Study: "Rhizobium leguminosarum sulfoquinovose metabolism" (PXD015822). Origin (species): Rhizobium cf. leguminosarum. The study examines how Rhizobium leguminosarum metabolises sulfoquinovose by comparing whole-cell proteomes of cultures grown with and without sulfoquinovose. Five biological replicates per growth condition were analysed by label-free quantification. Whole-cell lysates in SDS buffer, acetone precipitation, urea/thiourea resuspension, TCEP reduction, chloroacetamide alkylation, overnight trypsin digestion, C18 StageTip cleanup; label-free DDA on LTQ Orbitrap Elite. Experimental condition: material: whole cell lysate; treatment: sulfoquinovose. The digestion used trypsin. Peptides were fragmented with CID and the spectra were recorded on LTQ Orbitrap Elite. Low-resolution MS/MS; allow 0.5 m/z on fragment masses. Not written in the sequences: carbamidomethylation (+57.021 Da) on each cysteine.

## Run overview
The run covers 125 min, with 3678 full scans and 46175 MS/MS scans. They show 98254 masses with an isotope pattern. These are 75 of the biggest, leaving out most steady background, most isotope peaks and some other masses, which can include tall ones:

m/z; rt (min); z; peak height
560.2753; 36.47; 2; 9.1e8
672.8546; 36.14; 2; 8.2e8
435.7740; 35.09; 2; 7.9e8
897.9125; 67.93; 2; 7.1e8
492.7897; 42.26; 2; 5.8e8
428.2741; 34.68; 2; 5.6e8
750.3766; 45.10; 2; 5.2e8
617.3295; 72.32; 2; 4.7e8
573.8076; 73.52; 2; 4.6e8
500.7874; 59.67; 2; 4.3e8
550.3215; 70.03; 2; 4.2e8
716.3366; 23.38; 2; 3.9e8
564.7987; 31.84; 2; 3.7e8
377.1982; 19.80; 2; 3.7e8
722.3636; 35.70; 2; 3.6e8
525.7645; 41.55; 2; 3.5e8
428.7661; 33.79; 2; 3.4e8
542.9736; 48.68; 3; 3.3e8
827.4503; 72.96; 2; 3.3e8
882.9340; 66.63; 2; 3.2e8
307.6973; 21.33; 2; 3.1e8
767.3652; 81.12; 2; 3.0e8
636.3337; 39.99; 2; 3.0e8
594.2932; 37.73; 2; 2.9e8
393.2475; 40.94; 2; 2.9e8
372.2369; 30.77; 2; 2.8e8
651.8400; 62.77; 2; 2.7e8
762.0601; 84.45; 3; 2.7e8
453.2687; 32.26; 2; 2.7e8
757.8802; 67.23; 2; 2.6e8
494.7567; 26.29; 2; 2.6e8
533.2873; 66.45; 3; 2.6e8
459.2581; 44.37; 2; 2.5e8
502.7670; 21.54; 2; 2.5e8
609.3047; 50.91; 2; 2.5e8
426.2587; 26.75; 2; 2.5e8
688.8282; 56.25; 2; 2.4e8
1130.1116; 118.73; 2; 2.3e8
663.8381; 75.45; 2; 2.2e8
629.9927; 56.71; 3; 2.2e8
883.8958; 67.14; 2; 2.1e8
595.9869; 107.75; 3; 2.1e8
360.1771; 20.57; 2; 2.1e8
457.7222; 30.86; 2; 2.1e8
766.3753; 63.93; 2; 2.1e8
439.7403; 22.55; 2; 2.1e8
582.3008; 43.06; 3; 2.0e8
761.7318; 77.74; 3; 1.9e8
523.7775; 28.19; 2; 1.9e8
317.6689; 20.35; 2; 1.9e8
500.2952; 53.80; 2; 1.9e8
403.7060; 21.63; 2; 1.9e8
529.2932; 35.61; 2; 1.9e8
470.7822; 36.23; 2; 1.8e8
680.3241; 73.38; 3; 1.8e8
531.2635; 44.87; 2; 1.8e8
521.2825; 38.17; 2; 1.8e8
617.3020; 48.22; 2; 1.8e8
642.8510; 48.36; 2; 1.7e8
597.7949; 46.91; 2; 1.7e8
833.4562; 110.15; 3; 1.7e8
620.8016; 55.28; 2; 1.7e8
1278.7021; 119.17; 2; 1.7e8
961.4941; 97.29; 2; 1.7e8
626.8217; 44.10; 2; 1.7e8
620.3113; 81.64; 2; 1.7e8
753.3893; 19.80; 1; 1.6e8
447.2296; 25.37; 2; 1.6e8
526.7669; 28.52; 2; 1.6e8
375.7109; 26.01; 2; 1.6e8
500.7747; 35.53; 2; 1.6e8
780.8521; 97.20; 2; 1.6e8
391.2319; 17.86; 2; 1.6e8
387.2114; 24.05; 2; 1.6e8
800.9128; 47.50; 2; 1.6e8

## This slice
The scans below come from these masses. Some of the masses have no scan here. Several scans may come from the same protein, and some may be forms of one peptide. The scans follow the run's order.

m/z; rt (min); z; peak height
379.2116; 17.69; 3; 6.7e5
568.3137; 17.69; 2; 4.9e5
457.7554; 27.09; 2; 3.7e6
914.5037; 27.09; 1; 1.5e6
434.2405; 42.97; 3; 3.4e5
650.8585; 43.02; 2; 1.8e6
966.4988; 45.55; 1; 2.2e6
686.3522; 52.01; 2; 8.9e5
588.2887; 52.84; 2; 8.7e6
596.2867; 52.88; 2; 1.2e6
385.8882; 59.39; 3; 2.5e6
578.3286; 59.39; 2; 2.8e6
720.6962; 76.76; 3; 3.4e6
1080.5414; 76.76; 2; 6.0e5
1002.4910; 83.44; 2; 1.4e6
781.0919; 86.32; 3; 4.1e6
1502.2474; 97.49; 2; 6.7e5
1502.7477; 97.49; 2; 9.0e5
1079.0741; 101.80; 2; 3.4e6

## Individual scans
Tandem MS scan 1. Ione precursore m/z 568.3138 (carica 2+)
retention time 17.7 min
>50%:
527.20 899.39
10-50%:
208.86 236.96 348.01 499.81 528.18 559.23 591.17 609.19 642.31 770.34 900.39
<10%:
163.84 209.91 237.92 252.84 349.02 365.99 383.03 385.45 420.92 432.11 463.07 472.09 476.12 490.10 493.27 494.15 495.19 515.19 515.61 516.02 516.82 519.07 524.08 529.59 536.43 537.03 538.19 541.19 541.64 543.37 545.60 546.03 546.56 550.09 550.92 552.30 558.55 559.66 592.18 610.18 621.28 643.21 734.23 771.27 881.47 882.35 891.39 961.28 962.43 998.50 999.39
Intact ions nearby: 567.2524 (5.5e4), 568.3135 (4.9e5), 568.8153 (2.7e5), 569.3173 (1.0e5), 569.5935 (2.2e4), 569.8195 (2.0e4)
Explained peaks: {"y5": 527.20, "y6 +D": 642.31, "y7 +K": 770.34, "y8 +E": 899.39, "y9 +V": 998.50, "y9++": 499.81, "b2 +HV": 236.96, "b3 +E": 365.99, "b4 +K": 494.15, "b5 +D": 609.19, "y8-H2O": 881.47, "b3-H2O": 348.01, "b5-H2O": 591.17, "precursor-H2O++": 559.23, "b4 isotope": 495.19, "y5 isotope": 528.18, "b5 isotope": 610.18, "y6 isotope": 643.21, "y7 isotope": 771.27, "y8 isotope": 900.39, "y9 isotope": 999.39}
Proposed sequence: HVEKDPALAR, 99%

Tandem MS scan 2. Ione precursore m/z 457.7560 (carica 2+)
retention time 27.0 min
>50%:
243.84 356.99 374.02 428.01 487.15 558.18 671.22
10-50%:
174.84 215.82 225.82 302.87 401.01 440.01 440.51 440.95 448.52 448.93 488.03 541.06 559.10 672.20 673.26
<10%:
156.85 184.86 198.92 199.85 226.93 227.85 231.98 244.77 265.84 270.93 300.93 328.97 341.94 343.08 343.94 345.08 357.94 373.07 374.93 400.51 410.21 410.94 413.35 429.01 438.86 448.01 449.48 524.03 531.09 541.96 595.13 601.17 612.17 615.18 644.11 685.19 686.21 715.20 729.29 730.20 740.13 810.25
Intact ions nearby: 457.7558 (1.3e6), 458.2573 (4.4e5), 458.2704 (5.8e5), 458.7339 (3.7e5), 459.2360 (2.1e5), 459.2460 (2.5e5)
Explained peaks: {"y1 +R": 174.84, "y2 +Q": 302.87, "y3 +A": 374.02, "y4 +I": 487.15, "y5 +A": 558.18, "y6 +L": 671.22, "y7++ +E": 401.01, "b2 +NE": 243.84, "b3 +L": 356.99, "b4 +A": 428.01, "b5 +I": 541.06, "b6 +A": 612.17, "b7 +Q": 740.13, "b2-H2O": 225.82, "b4-NH3": 410.94, "b5-NH3": 524.03, "b6-NH3": 595.13, "a2": 215.82, "a3": 328.97, "precursor-H2O++": 448.52, "b3 isotope": 357.94, "y3 isotope": 374.93, "b4 isotope": 429.01, "y4 isotope": 488.03, "b5 isotope": 541.96, "y5 isotope": 559.10, "y6 isotope": 672.20}
Proposed sequence: NELAIAQR, 99%

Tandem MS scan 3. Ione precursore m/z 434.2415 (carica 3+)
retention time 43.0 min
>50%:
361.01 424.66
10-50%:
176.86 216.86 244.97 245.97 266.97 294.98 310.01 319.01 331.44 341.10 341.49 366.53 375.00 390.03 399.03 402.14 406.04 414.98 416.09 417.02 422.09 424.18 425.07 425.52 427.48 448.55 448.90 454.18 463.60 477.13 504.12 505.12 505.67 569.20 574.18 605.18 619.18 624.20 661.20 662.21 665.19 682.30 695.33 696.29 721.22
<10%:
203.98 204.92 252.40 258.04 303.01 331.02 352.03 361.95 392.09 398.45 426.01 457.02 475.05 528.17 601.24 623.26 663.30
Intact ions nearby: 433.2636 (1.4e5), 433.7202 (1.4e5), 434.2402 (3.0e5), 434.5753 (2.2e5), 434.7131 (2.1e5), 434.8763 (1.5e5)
Explained peaks: {"y2 +AR": 245.97, "y3 +E": 375.00, "y4 +E": 504.12, "y4++": 252.40, "y5 +D": 619.18, "y5++": 310.01, "y6++ +L": 366.53, "y7++ +D": 424.66, "b3 +KIV": 341.10, "b4 +I": 454.18, "b5 +D": 569.20, "b6 +L": 682.30, "b6++": 341.49, "b7++ +D": 399.03, "b8++ +E": 463.60, "b9++ +E": 528.17}
Proposed sequence: KIVIDLDEEAR, 99%

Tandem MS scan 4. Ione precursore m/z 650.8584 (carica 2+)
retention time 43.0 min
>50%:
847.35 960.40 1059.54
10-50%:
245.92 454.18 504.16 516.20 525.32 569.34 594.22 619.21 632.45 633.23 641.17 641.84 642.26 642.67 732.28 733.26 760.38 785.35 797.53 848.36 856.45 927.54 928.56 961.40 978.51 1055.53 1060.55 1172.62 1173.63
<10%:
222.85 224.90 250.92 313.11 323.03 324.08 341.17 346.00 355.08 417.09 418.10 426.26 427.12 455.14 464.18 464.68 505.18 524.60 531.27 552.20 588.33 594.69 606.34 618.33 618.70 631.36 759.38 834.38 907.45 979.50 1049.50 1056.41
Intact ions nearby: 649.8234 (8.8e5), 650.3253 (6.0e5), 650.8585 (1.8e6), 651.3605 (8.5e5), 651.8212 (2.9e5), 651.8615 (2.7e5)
Same neutral mass as scan 3, at another charge and at about the same time. Recurring here: that scan's b3, b4, b5, y4 and y5.
Explained peaks: {"y4": 504.16, "y5 +D": 619.21, "y6 +L": 732.28, "y7 +D": 847.35, "y8 +I": 960.40, "y9 +V": 1059.54, "y10 +I": 1172.62, "b3 +KIV": 341.17, "b4 +I": 454.18, "b5 +D": 569.34, "b7 +LD": 797.53, "b9 +EE": 1055.53, "a4": 426.26, "precursor-H2O++": 641.84, "b4 isotope": 455.14, "y4 isotope": 505.18, "y6 isotope": 733.26, "y7 isotope": 848.36, "y8 isotope": 961.40, "b9 isotope": 1056.41, "y9 isotope": 1060.55, "y10 isotope": 1173.63}
Proposed sequence: KIVIDLDEEAR, 99%

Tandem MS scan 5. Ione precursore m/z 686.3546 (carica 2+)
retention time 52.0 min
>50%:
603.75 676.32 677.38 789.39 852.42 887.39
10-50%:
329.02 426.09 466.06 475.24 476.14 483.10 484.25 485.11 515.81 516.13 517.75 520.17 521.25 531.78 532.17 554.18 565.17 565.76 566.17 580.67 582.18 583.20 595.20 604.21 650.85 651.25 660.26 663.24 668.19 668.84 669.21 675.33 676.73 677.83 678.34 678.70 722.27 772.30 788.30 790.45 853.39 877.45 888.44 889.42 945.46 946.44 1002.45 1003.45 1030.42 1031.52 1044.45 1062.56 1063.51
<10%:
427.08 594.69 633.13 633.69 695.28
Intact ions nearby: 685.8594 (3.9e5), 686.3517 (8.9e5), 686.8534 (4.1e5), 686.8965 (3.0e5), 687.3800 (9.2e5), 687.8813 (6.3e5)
Explained peaks: {"y5": 520.17, "y6 +R": 676.32, "y8 +PN": 887.39, "y9 +D": 1002.45, "y10++ +Q": 565.76, "y12++ +GL": 650.85, "b5": 485.11, "b6 +P": 582.18, "b8 +NR": 852.42, "b10 +PI": 1062.56, "b12++ +GS": 603.75, "b6-NH3": 565.17, "b10-H2O": 1044.45, "precursor-H2O++": 677.38, "y5 isotope": 521.25, "b6 isotope": 583.20, "b8 isotope": 853.39, "y8 isotope": 888.44, "y9 isotope": 1003.45, "b10 isotope": 1063.51}
Proposed sequence: AGLQDPNRPIGSF, 99%

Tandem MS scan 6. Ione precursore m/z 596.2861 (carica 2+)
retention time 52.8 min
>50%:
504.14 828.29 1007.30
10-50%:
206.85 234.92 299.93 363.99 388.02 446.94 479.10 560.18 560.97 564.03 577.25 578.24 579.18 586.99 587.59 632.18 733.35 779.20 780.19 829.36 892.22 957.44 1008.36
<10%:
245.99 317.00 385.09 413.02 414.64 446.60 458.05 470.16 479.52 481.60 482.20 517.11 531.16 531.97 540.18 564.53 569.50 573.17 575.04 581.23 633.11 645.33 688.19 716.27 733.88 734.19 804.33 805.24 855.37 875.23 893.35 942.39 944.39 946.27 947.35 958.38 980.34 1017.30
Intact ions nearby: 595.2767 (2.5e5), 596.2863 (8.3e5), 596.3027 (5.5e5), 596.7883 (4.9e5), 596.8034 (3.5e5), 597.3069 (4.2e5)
Explained peaks: {"y2 +AR": 245.99, "y3 +A": 317.00, "y4 +A": 388.02, "y5 +E": 517.11, "y6 +D": 632.18, "y7 +M(+15.99)": 779.20, "y8 +L": 892.22, "y8++": 446.60, "y9 +D": 1007.30, "y9++": 504.14, "b3 +AID": 299.93, "b4 +L": 413.02, "b5 +M(+15.99)": 560.18, "b7 +DE": 804.33, "b8 +A": 875.23, "b9 +A": 946.27, "b10 +A": 1017.30, "a4": 385.09, "precursor-H2O++": 586.99, "y6 isotope": 633.11, "y7 isotope": 780.19, "y8 isotope": 893.35, "b9 isotope": 947.35, "y9 isotope": 1008.36}
Proposed sequence: AIDLM(+15.99)DEAAAR, 99%

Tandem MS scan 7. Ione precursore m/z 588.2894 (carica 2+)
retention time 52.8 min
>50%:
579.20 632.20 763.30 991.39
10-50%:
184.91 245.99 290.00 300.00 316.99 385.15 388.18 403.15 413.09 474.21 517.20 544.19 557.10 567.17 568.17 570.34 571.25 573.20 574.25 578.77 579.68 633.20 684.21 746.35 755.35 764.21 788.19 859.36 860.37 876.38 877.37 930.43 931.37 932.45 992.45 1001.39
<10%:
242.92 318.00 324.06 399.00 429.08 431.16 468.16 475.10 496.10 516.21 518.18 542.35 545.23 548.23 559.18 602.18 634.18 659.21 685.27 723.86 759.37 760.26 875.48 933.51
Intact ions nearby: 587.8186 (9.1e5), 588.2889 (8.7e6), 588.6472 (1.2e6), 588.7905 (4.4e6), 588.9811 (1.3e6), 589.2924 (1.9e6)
Against scan 6, the neutral mass is about 15.99 Da lighter. The peaks in common include that scan's b3, b4, y2, y4, y5 and y6. Moved by the same mass: scan 6's b5 to 544.19, b7 to 788.19, b8 to 859.36, b9 to 930.43, b10 to 1001.39.
Explained peaks: {"y2 +AR": 245.99, "y4 +AA": 388.18, "y5 +E": 517.20, "y6 +D": 632.20, "y7 +M": 763.30, "y8 +L": 876.38, "y9 +D": 991.39, "b2 +AI": 184.91, "b3 +D": 300.00, "b4 +L": 413.09, "b5 +M": 544.19, "b6 +D": 659.21, "b7 +E": 788.19, "b8 +A": 859.36, "b9 +A": 930.43, "b10 +A": 1001.39, "a4": 385.15, "a5": 516.21, "y3 or y6++": 316.99, "precursor-H2O++": 579.20, "y5 isotope": 518.18, "b5 isotope": 545.23, "y6 isotope": 633.20, "y7 isotope": 764.21, "y8 isotope": 877.37, "y9 isotope": 992.45}
Proposed sequence: AIDLMDEAAAR, 99%

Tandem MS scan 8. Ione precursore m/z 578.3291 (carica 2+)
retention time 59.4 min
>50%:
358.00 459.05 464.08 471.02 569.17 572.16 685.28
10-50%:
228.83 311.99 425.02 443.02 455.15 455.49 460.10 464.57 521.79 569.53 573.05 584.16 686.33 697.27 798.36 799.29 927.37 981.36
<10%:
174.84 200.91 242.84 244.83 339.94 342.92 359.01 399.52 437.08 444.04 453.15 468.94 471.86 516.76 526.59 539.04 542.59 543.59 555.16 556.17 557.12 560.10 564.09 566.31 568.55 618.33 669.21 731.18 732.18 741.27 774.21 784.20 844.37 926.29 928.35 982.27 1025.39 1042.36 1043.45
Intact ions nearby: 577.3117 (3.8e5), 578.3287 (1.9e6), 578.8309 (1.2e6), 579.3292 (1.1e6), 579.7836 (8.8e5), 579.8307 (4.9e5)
Explained peaks: {"y1 +R": 174.84, "y2 +H": 311.99, "y3 +F": 459.05, "y4 +L": 572.16, "y5 +I": 685.28, "y6 +I": 798.36, "y7 +E": 927.37, "y7++": 464.08, "y8 +D": 1042.36, "y8++": 521.79, "b2 +ID": 228.83, "b3 +E": 358.00, "b4 +I": 471.02, "b5 +I": 584.16, "b6 +L": 697.27, "b7 +F": 844.37, "b8 +H": 981.36, "y4-NH3": 555.16, "y8-NH3": 1025.39, "b3-H2O": 339.94, "b4-H2O": 453.15, "a2": 200.91, "a6": 669.21, "precursor-H2O++": 569.17, "b3 isotope": 359.01, "y3 isotope": 460.10, "b4 isotope": 471.86, "y4 isotope": 573.05, "y5 isotope": 686.33, "y6 isotope": 799.29, "y7 isotope": 928.35, "b8 isotope": 982.27, "y8 isotope": 1043.45}
Proposed sequence: IDEIILFHR, 99%

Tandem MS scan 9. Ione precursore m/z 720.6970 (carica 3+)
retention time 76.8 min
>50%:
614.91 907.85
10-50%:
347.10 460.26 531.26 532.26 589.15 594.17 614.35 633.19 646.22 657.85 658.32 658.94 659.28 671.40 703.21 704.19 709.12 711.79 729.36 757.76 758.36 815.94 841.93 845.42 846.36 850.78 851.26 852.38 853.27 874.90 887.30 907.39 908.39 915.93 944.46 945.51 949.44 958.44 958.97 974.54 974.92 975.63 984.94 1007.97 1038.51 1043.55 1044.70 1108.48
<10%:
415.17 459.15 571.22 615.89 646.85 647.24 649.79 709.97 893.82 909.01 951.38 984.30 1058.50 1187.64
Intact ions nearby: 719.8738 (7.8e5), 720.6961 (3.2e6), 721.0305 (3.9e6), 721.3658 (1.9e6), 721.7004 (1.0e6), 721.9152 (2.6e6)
Explained peaks: {"y3 +TAR": 347.10, "y4 +L": 460.26, "y5 +A": 531.26, "y6 +D": 646.22, "y8 +QA": 845.42, "y9 +E": 974.54, "b7++": 415.17, "b8 +D": 944.46, "b11++ +LEE": 658.32, "b13++ +QA": 758.36, "b15++ +DA": 850.78, "b16++ +L": 907.85, "b17++ +T": 958.44}
Proposed sequence: RLETEVTDLEEQADALTAR, 99%

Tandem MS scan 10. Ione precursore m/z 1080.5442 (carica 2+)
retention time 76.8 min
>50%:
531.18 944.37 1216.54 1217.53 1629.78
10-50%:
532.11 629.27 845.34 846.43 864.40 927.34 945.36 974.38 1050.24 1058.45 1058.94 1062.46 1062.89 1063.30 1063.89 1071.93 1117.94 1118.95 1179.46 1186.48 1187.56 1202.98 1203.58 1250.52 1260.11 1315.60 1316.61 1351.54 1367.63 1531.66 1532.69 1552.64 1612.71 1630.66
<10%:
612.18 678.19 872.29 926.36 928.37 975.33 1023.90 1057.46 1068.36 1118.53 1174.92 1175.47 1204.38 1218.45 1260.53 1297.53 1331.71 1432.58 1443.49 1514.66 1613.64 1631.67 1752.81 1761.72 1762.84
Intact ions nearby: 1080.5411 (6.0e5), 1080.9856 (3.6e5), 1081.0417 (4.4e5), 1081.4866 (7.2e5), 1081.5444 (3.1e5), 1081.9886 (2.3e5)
Same neutral mass as scan 9, at another charge and at about the same time. Shared peaks include that scan's b8, y5, y8 and y9.
Explained peaks: {"y5": 531.18, "y8 +QAD": 845.34, "y9 +E": 974.38, "y11 +LE": 1216.54, "y12 +D": 1331.71, "y13 +T": 1432.58, "y14 +V": 1531.66, "y16 +TE": 1761.72, "b5": 629.27, "b8 +VTD": 944.37, "b9 +L": 1057.46, "b10 +E": 1186.48, "b11 +E": 1315.60, "b12 +Q": 1443.49, "b14 +AD": 1629.78, "y16-H2O++": 872.29, "b5-NH3": 612.18, "b8-H2O": 926.36, "b8-NH3": 927.34, "b11-H2O": 1297.53, "b14-NH3": 1612.71, "y5 isotope": 532.11, "b8-NH3 isotope": 928.37, "b8 isotope": 945.36, "y9 isotope": 975.33, "b10 isotope": 1187.56, "y11 isotope": 1217.53, "b11 isotope": 1316.61, "y14 isotope": 1532.69, "b14-NH3 isotope": 1613.64, "b14 isotope": 1630.66, "y16 isotope": 1762.84}
Proposed sequence: RLETEVTDLEEQADALTAR, 99%

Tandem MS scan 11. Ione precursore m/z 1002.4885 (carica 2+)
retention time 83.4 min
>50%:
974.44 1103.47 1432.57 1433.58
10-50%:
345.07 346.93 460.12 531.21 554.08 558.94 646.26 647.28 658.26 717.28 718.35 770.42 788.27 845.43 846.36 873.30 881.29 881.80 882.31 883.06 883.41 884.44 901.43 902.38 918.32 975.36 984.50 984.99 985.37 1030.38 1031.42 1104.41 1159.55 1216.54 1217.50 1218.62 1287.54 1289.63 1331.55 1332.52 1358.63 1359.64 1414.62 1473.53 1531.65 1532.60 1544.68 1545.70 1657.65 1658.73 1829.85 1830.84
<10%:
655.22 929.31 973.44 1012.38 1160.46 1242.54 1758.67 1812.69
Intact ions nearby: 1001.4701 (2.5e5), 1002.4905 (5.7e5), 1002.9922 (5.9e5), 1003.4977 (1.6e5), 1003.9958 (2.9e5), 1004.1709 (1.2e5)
Relative to scan 9, the neutral mass is about 156.11 Da lighter. Recurring here: scan 9's y4, y5, y6, y8 and y9. Shifted by that mass: that scan's b8 to 788.27 (b7 here).
Explained peaks: {"y4": 460.12, "y5 +A": 531.21, "y6 +D": 646.26, "y7 +A": 717.28, "y8 +Q": 845.43, "y9 +E": 974.44, "y10 +E": 1103.47, "y11 +L": 1216.54, "y12 +D": 1331.55, "y13 +T": 1432.57, "y14 +V": 1531.65, "y16++ +TE": 881.80, "b7": 788.27, "b8 +L": 901.43, "b9 +E": 1030.38, "b10 +E": 1159.55, "b11 +Q": 1287.54, "b12 +A": 1358.63, "b13 +D": 1473.53, "b14 +A": 1544.68, "b15 +L": 1657.65, "b16 +T": 1758.67, "b17 +A": 1829.85, "y13-H2O": 1414.62, "b6-H2O": 655.22, "b8-H2O": 883.41, "b9-H2O": 1012.38, "b17-NH3": 1812.69, "a8": 873.30, "y6 isotope": 647.28, "y7 isotope": 718.35, "y8 isotope": 846.36, "b8-H2O isotope": 884.44, "y9 isotope": 975.36, "b9 isotope": 1031.42, "y10 isotope": 1104.41, "b10 isotope": 1160.46, "y11 isotope": 1217.50, "y12 isotope": 1332.52, "b12 isotope": 1359.64, "y13 isotope": 1433.58, "y14 isotope": 1532.60, "b14 isotope": 1545.70, "b17 isotope": 1830.84}
Proposed sequence: LETEVTDLEEQADALTAR, 99%

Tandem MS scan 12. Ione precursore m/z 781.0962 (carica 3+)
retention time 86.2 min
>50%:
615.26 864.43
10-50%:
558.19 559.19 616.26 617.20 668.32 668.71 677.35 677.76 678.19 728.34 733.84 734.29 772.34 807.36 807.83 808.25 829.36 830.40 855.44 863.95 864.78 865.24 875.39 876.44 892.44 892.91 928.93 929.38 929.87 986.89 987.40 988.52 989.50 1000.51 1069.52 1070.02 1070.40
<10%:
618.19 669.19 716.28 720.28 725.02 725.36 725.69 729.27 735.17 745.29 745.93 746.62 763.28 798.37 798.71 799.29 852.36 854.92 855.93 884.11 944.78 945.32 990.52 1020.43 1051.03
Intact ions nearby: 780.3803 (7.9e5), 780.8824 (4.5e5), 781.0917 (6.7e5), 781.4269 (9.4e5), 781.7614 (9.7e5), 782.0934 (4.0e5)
Explained peaks: {"y6": 558.19, "y7 +G": 615.26, "y8 +L": 728.34, "y9 +F": 875.39, "y10 +I": 988.52, "y15++": 745.29, "y18++ +PNR": 929.38, "y20++ +QD": 1051.03, "b8": 852.36, "b13++": 677.35, "b14++ +I": 734.29, "b15++ +F": 807.83, "b16++ +L": 864.43, "b17++ +G": 892.91, "b21++": 1069.52, "b15-H2O++": 798.37, "y6 isotope": 559.19, "y7 isotope": 616.26, "y8 isotope": 729.27}
Proposed sequence: AGLQDPNRPIGSFIFLGPTGVGK, 99%

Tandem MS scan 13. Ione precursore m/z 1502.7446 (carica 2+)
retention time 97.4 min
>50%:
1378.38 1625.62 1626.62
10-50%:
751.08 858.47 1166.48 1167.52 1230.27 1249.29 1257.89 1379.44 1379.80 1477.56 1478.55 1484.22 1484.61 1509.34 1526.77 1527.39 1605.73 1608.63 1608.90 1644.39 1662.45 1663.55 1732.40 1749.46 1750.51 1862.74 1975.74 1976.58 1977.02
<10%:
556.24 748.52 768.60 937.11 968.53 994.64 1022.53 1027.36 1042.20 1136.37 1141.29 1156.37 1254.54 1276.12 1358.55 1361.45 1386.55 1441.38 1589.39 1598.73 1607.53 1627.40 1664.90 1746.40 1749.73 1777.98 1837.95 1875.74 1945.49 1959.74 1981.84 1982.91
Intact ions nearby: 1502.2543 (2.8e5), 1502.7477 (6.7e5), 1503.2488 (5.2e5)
Explained peaks: {"y10": 1022.53, "y12 +GS": 1166.48, "y14 +PD": 1378.38, "y15 +V": 1477.56, "y16 +Q": 1605.73, "y17 +G": 1662.45, "y18 +S": 1749.46, "y19 +L": 1862.74, "y20 +I": 1975.74, "y25++": 1257.89, "b10": 1141.29, "b11 +L": 1254.54, "b14 +SGQ": 1526.77, "b15 +V": 1625.62, "b17 +PD": 1837.95, "b19 +GS": 1981.84, "y14-NH3": 1361.45, "y12 isotope": 1167.52, "y14 isotope": 1379.44, "b15 isotope": 1626.62, "y17 isotope": 1663.55, "y20 isotope": 1976.58, "b19 isotope": 1982.91}
Proposed sequence: FVQDPLAEQILSGQVPDGSTVTVTSGSDR with an M+1 precursor, 90%

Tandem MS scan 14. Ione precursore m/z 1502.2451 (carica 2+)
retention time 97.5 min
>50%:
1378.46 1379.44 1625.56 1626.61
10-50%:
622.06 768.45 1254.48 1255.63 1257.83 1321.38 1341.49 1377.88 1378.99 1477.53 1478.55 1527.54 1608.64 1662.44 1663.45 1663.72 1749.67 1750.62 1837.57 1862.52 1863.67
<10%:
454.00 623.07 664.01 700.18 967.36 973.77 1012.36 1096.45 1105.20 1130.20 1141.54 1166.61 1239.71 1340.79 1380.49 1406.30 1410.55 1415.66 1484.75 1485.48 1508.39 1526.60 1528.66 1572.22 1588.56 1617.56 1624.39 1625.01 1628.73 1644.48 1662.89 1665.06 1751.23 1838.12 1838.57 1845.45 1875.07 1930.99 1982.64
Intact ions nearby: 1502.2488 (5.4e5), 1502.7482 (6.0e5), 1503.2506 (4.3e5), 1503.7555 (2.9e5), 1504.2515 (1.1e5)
Explained peaks: {"y6": 622.06, "y14": 1378.46, "y15 +V": 1477.53, "y18 +SGQ": 1749.67, "y27++": 1378.99, "b6": 700.18, "b10": 1141.54, "b11 +L": 1254.48, "b12 +S": 1341.49, "b14 +GQ": 1526.60, "b15 +V": 1625.56, "y16-NH3": 1588.56, "y17-H2O": 1644.48, "b15-NH3": 1608.64, "y6 isotope": 623.07, "b15 isotope": 1626.61}
Proposed sequence: FVQDPLAEQILSGQVPDGSTVTVTSGSDR, 90%

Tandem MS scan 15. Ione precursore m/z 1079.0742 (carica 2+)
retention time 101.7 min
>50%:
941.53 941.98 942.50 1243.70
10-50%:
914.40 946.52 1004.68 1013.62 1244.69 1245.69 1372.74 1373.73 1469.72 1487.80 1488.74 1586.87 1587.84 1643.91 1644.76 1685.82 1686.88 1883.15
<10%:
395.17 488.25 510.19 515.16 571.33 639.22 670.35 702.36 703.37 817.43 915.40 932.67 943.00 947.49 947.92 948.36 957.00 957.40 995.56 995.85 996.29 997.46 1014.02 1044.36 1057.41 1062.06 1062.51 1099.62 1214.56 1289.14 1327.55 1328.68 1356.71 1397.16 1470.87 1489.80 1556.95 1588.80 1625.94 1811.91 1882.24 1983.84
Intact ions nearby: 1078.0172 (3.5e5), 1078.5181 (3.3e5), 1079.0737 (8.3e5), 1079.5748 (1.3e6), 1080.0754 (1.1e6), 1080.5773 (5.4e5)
Explained peaks: {"y4": 488.25, "y6 +TI": 702.36, "y7 +D": 817.43, "y8 +E": 946.52, "y11 +PTV": 1243.70, "y12 +E": 1372.74, "y13 +D": 1487.80, "y14 +V": 1586.87, "y15 +V": 1685.82, "y17++ +PV": 941.98, "b5": 571.33, "b6 +V": 670.35, "b8 +DE": 914.40, "b14": 1556.95, "y13-H2O": 1469.72, "y17-H2O++": 932.67, "b8 isotope": 915.40, "y8 isotope": 947.49, "y11 isotope": 1244.69, "y12 isotope": 1373.73, "y13-H2O isotope": 1470.87, "y13 isotope": 1488.74, "y14 isotope": 1587.84, "y15 isotope": 1686.88}
Proposed sequence: FQPVVVDEPTVEDTISILR, 99%

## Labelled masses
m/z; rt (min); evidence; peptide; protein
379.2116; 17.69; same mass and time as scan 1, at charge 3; HVEKDPALAR; clpB
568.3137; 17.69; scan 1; HVEKDPALAR; clpB
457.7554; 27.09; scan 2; NELAIAQR; clpB
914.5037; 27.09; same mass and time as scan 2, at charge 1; NELAIAQR; clpB
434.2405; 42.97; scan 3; KIVIDLDEEAR; clpB
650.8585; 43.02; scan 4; KIVIDLDEEAR; clpB
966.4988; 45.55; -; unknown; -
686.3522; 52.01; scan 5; AGLQDPNRPIGSF; clpB
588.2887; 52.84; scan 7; AIDLMDEAAAR; clpB
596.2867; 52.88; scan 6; AIDLM(+15.99)DEAAAR; clpB
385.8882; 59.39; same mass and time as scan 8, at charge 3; IDEIILFHR; clpB
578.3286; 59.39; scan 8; IDEIILFHR; clpB
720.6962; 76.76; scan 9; RLETEVTDLEEQADALTAR; clpB
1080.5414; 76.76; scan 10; RLETEVTDLEEQADALTAR; clpB
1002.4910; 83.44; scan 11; LETEVTDLEEQADALTAR; clpB
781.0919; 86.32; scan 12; AGLQDPNRPIGSFIFLGPTGVGK; clpB
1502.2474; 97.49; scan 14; FVQDPLAEQILSGQVPDGSTVTVTSGSDR; clpB
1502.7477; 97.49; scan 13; FVQDPLAEQILSGQVPDGSTVTVTSGSDR with an M+1 precursor; clpB
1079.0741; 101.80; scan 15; FQPVVVDEPTVEDTISILR; clpB

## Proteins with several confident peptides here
- Scans 1, 2, 3, 4, 5, 6, 7, 8, 9, 10, 11, 12, 13, 14 and 15: 11 peptides of Chaperone protein ClpB (clpB, A0A7Y2R884, Rhizobium laguerreae). These scans cover residues 323-332, 334-352, 391-401, 444-462, 485-492, 590-612, 758-766, 791-801 and 825-853 of its 866 residues.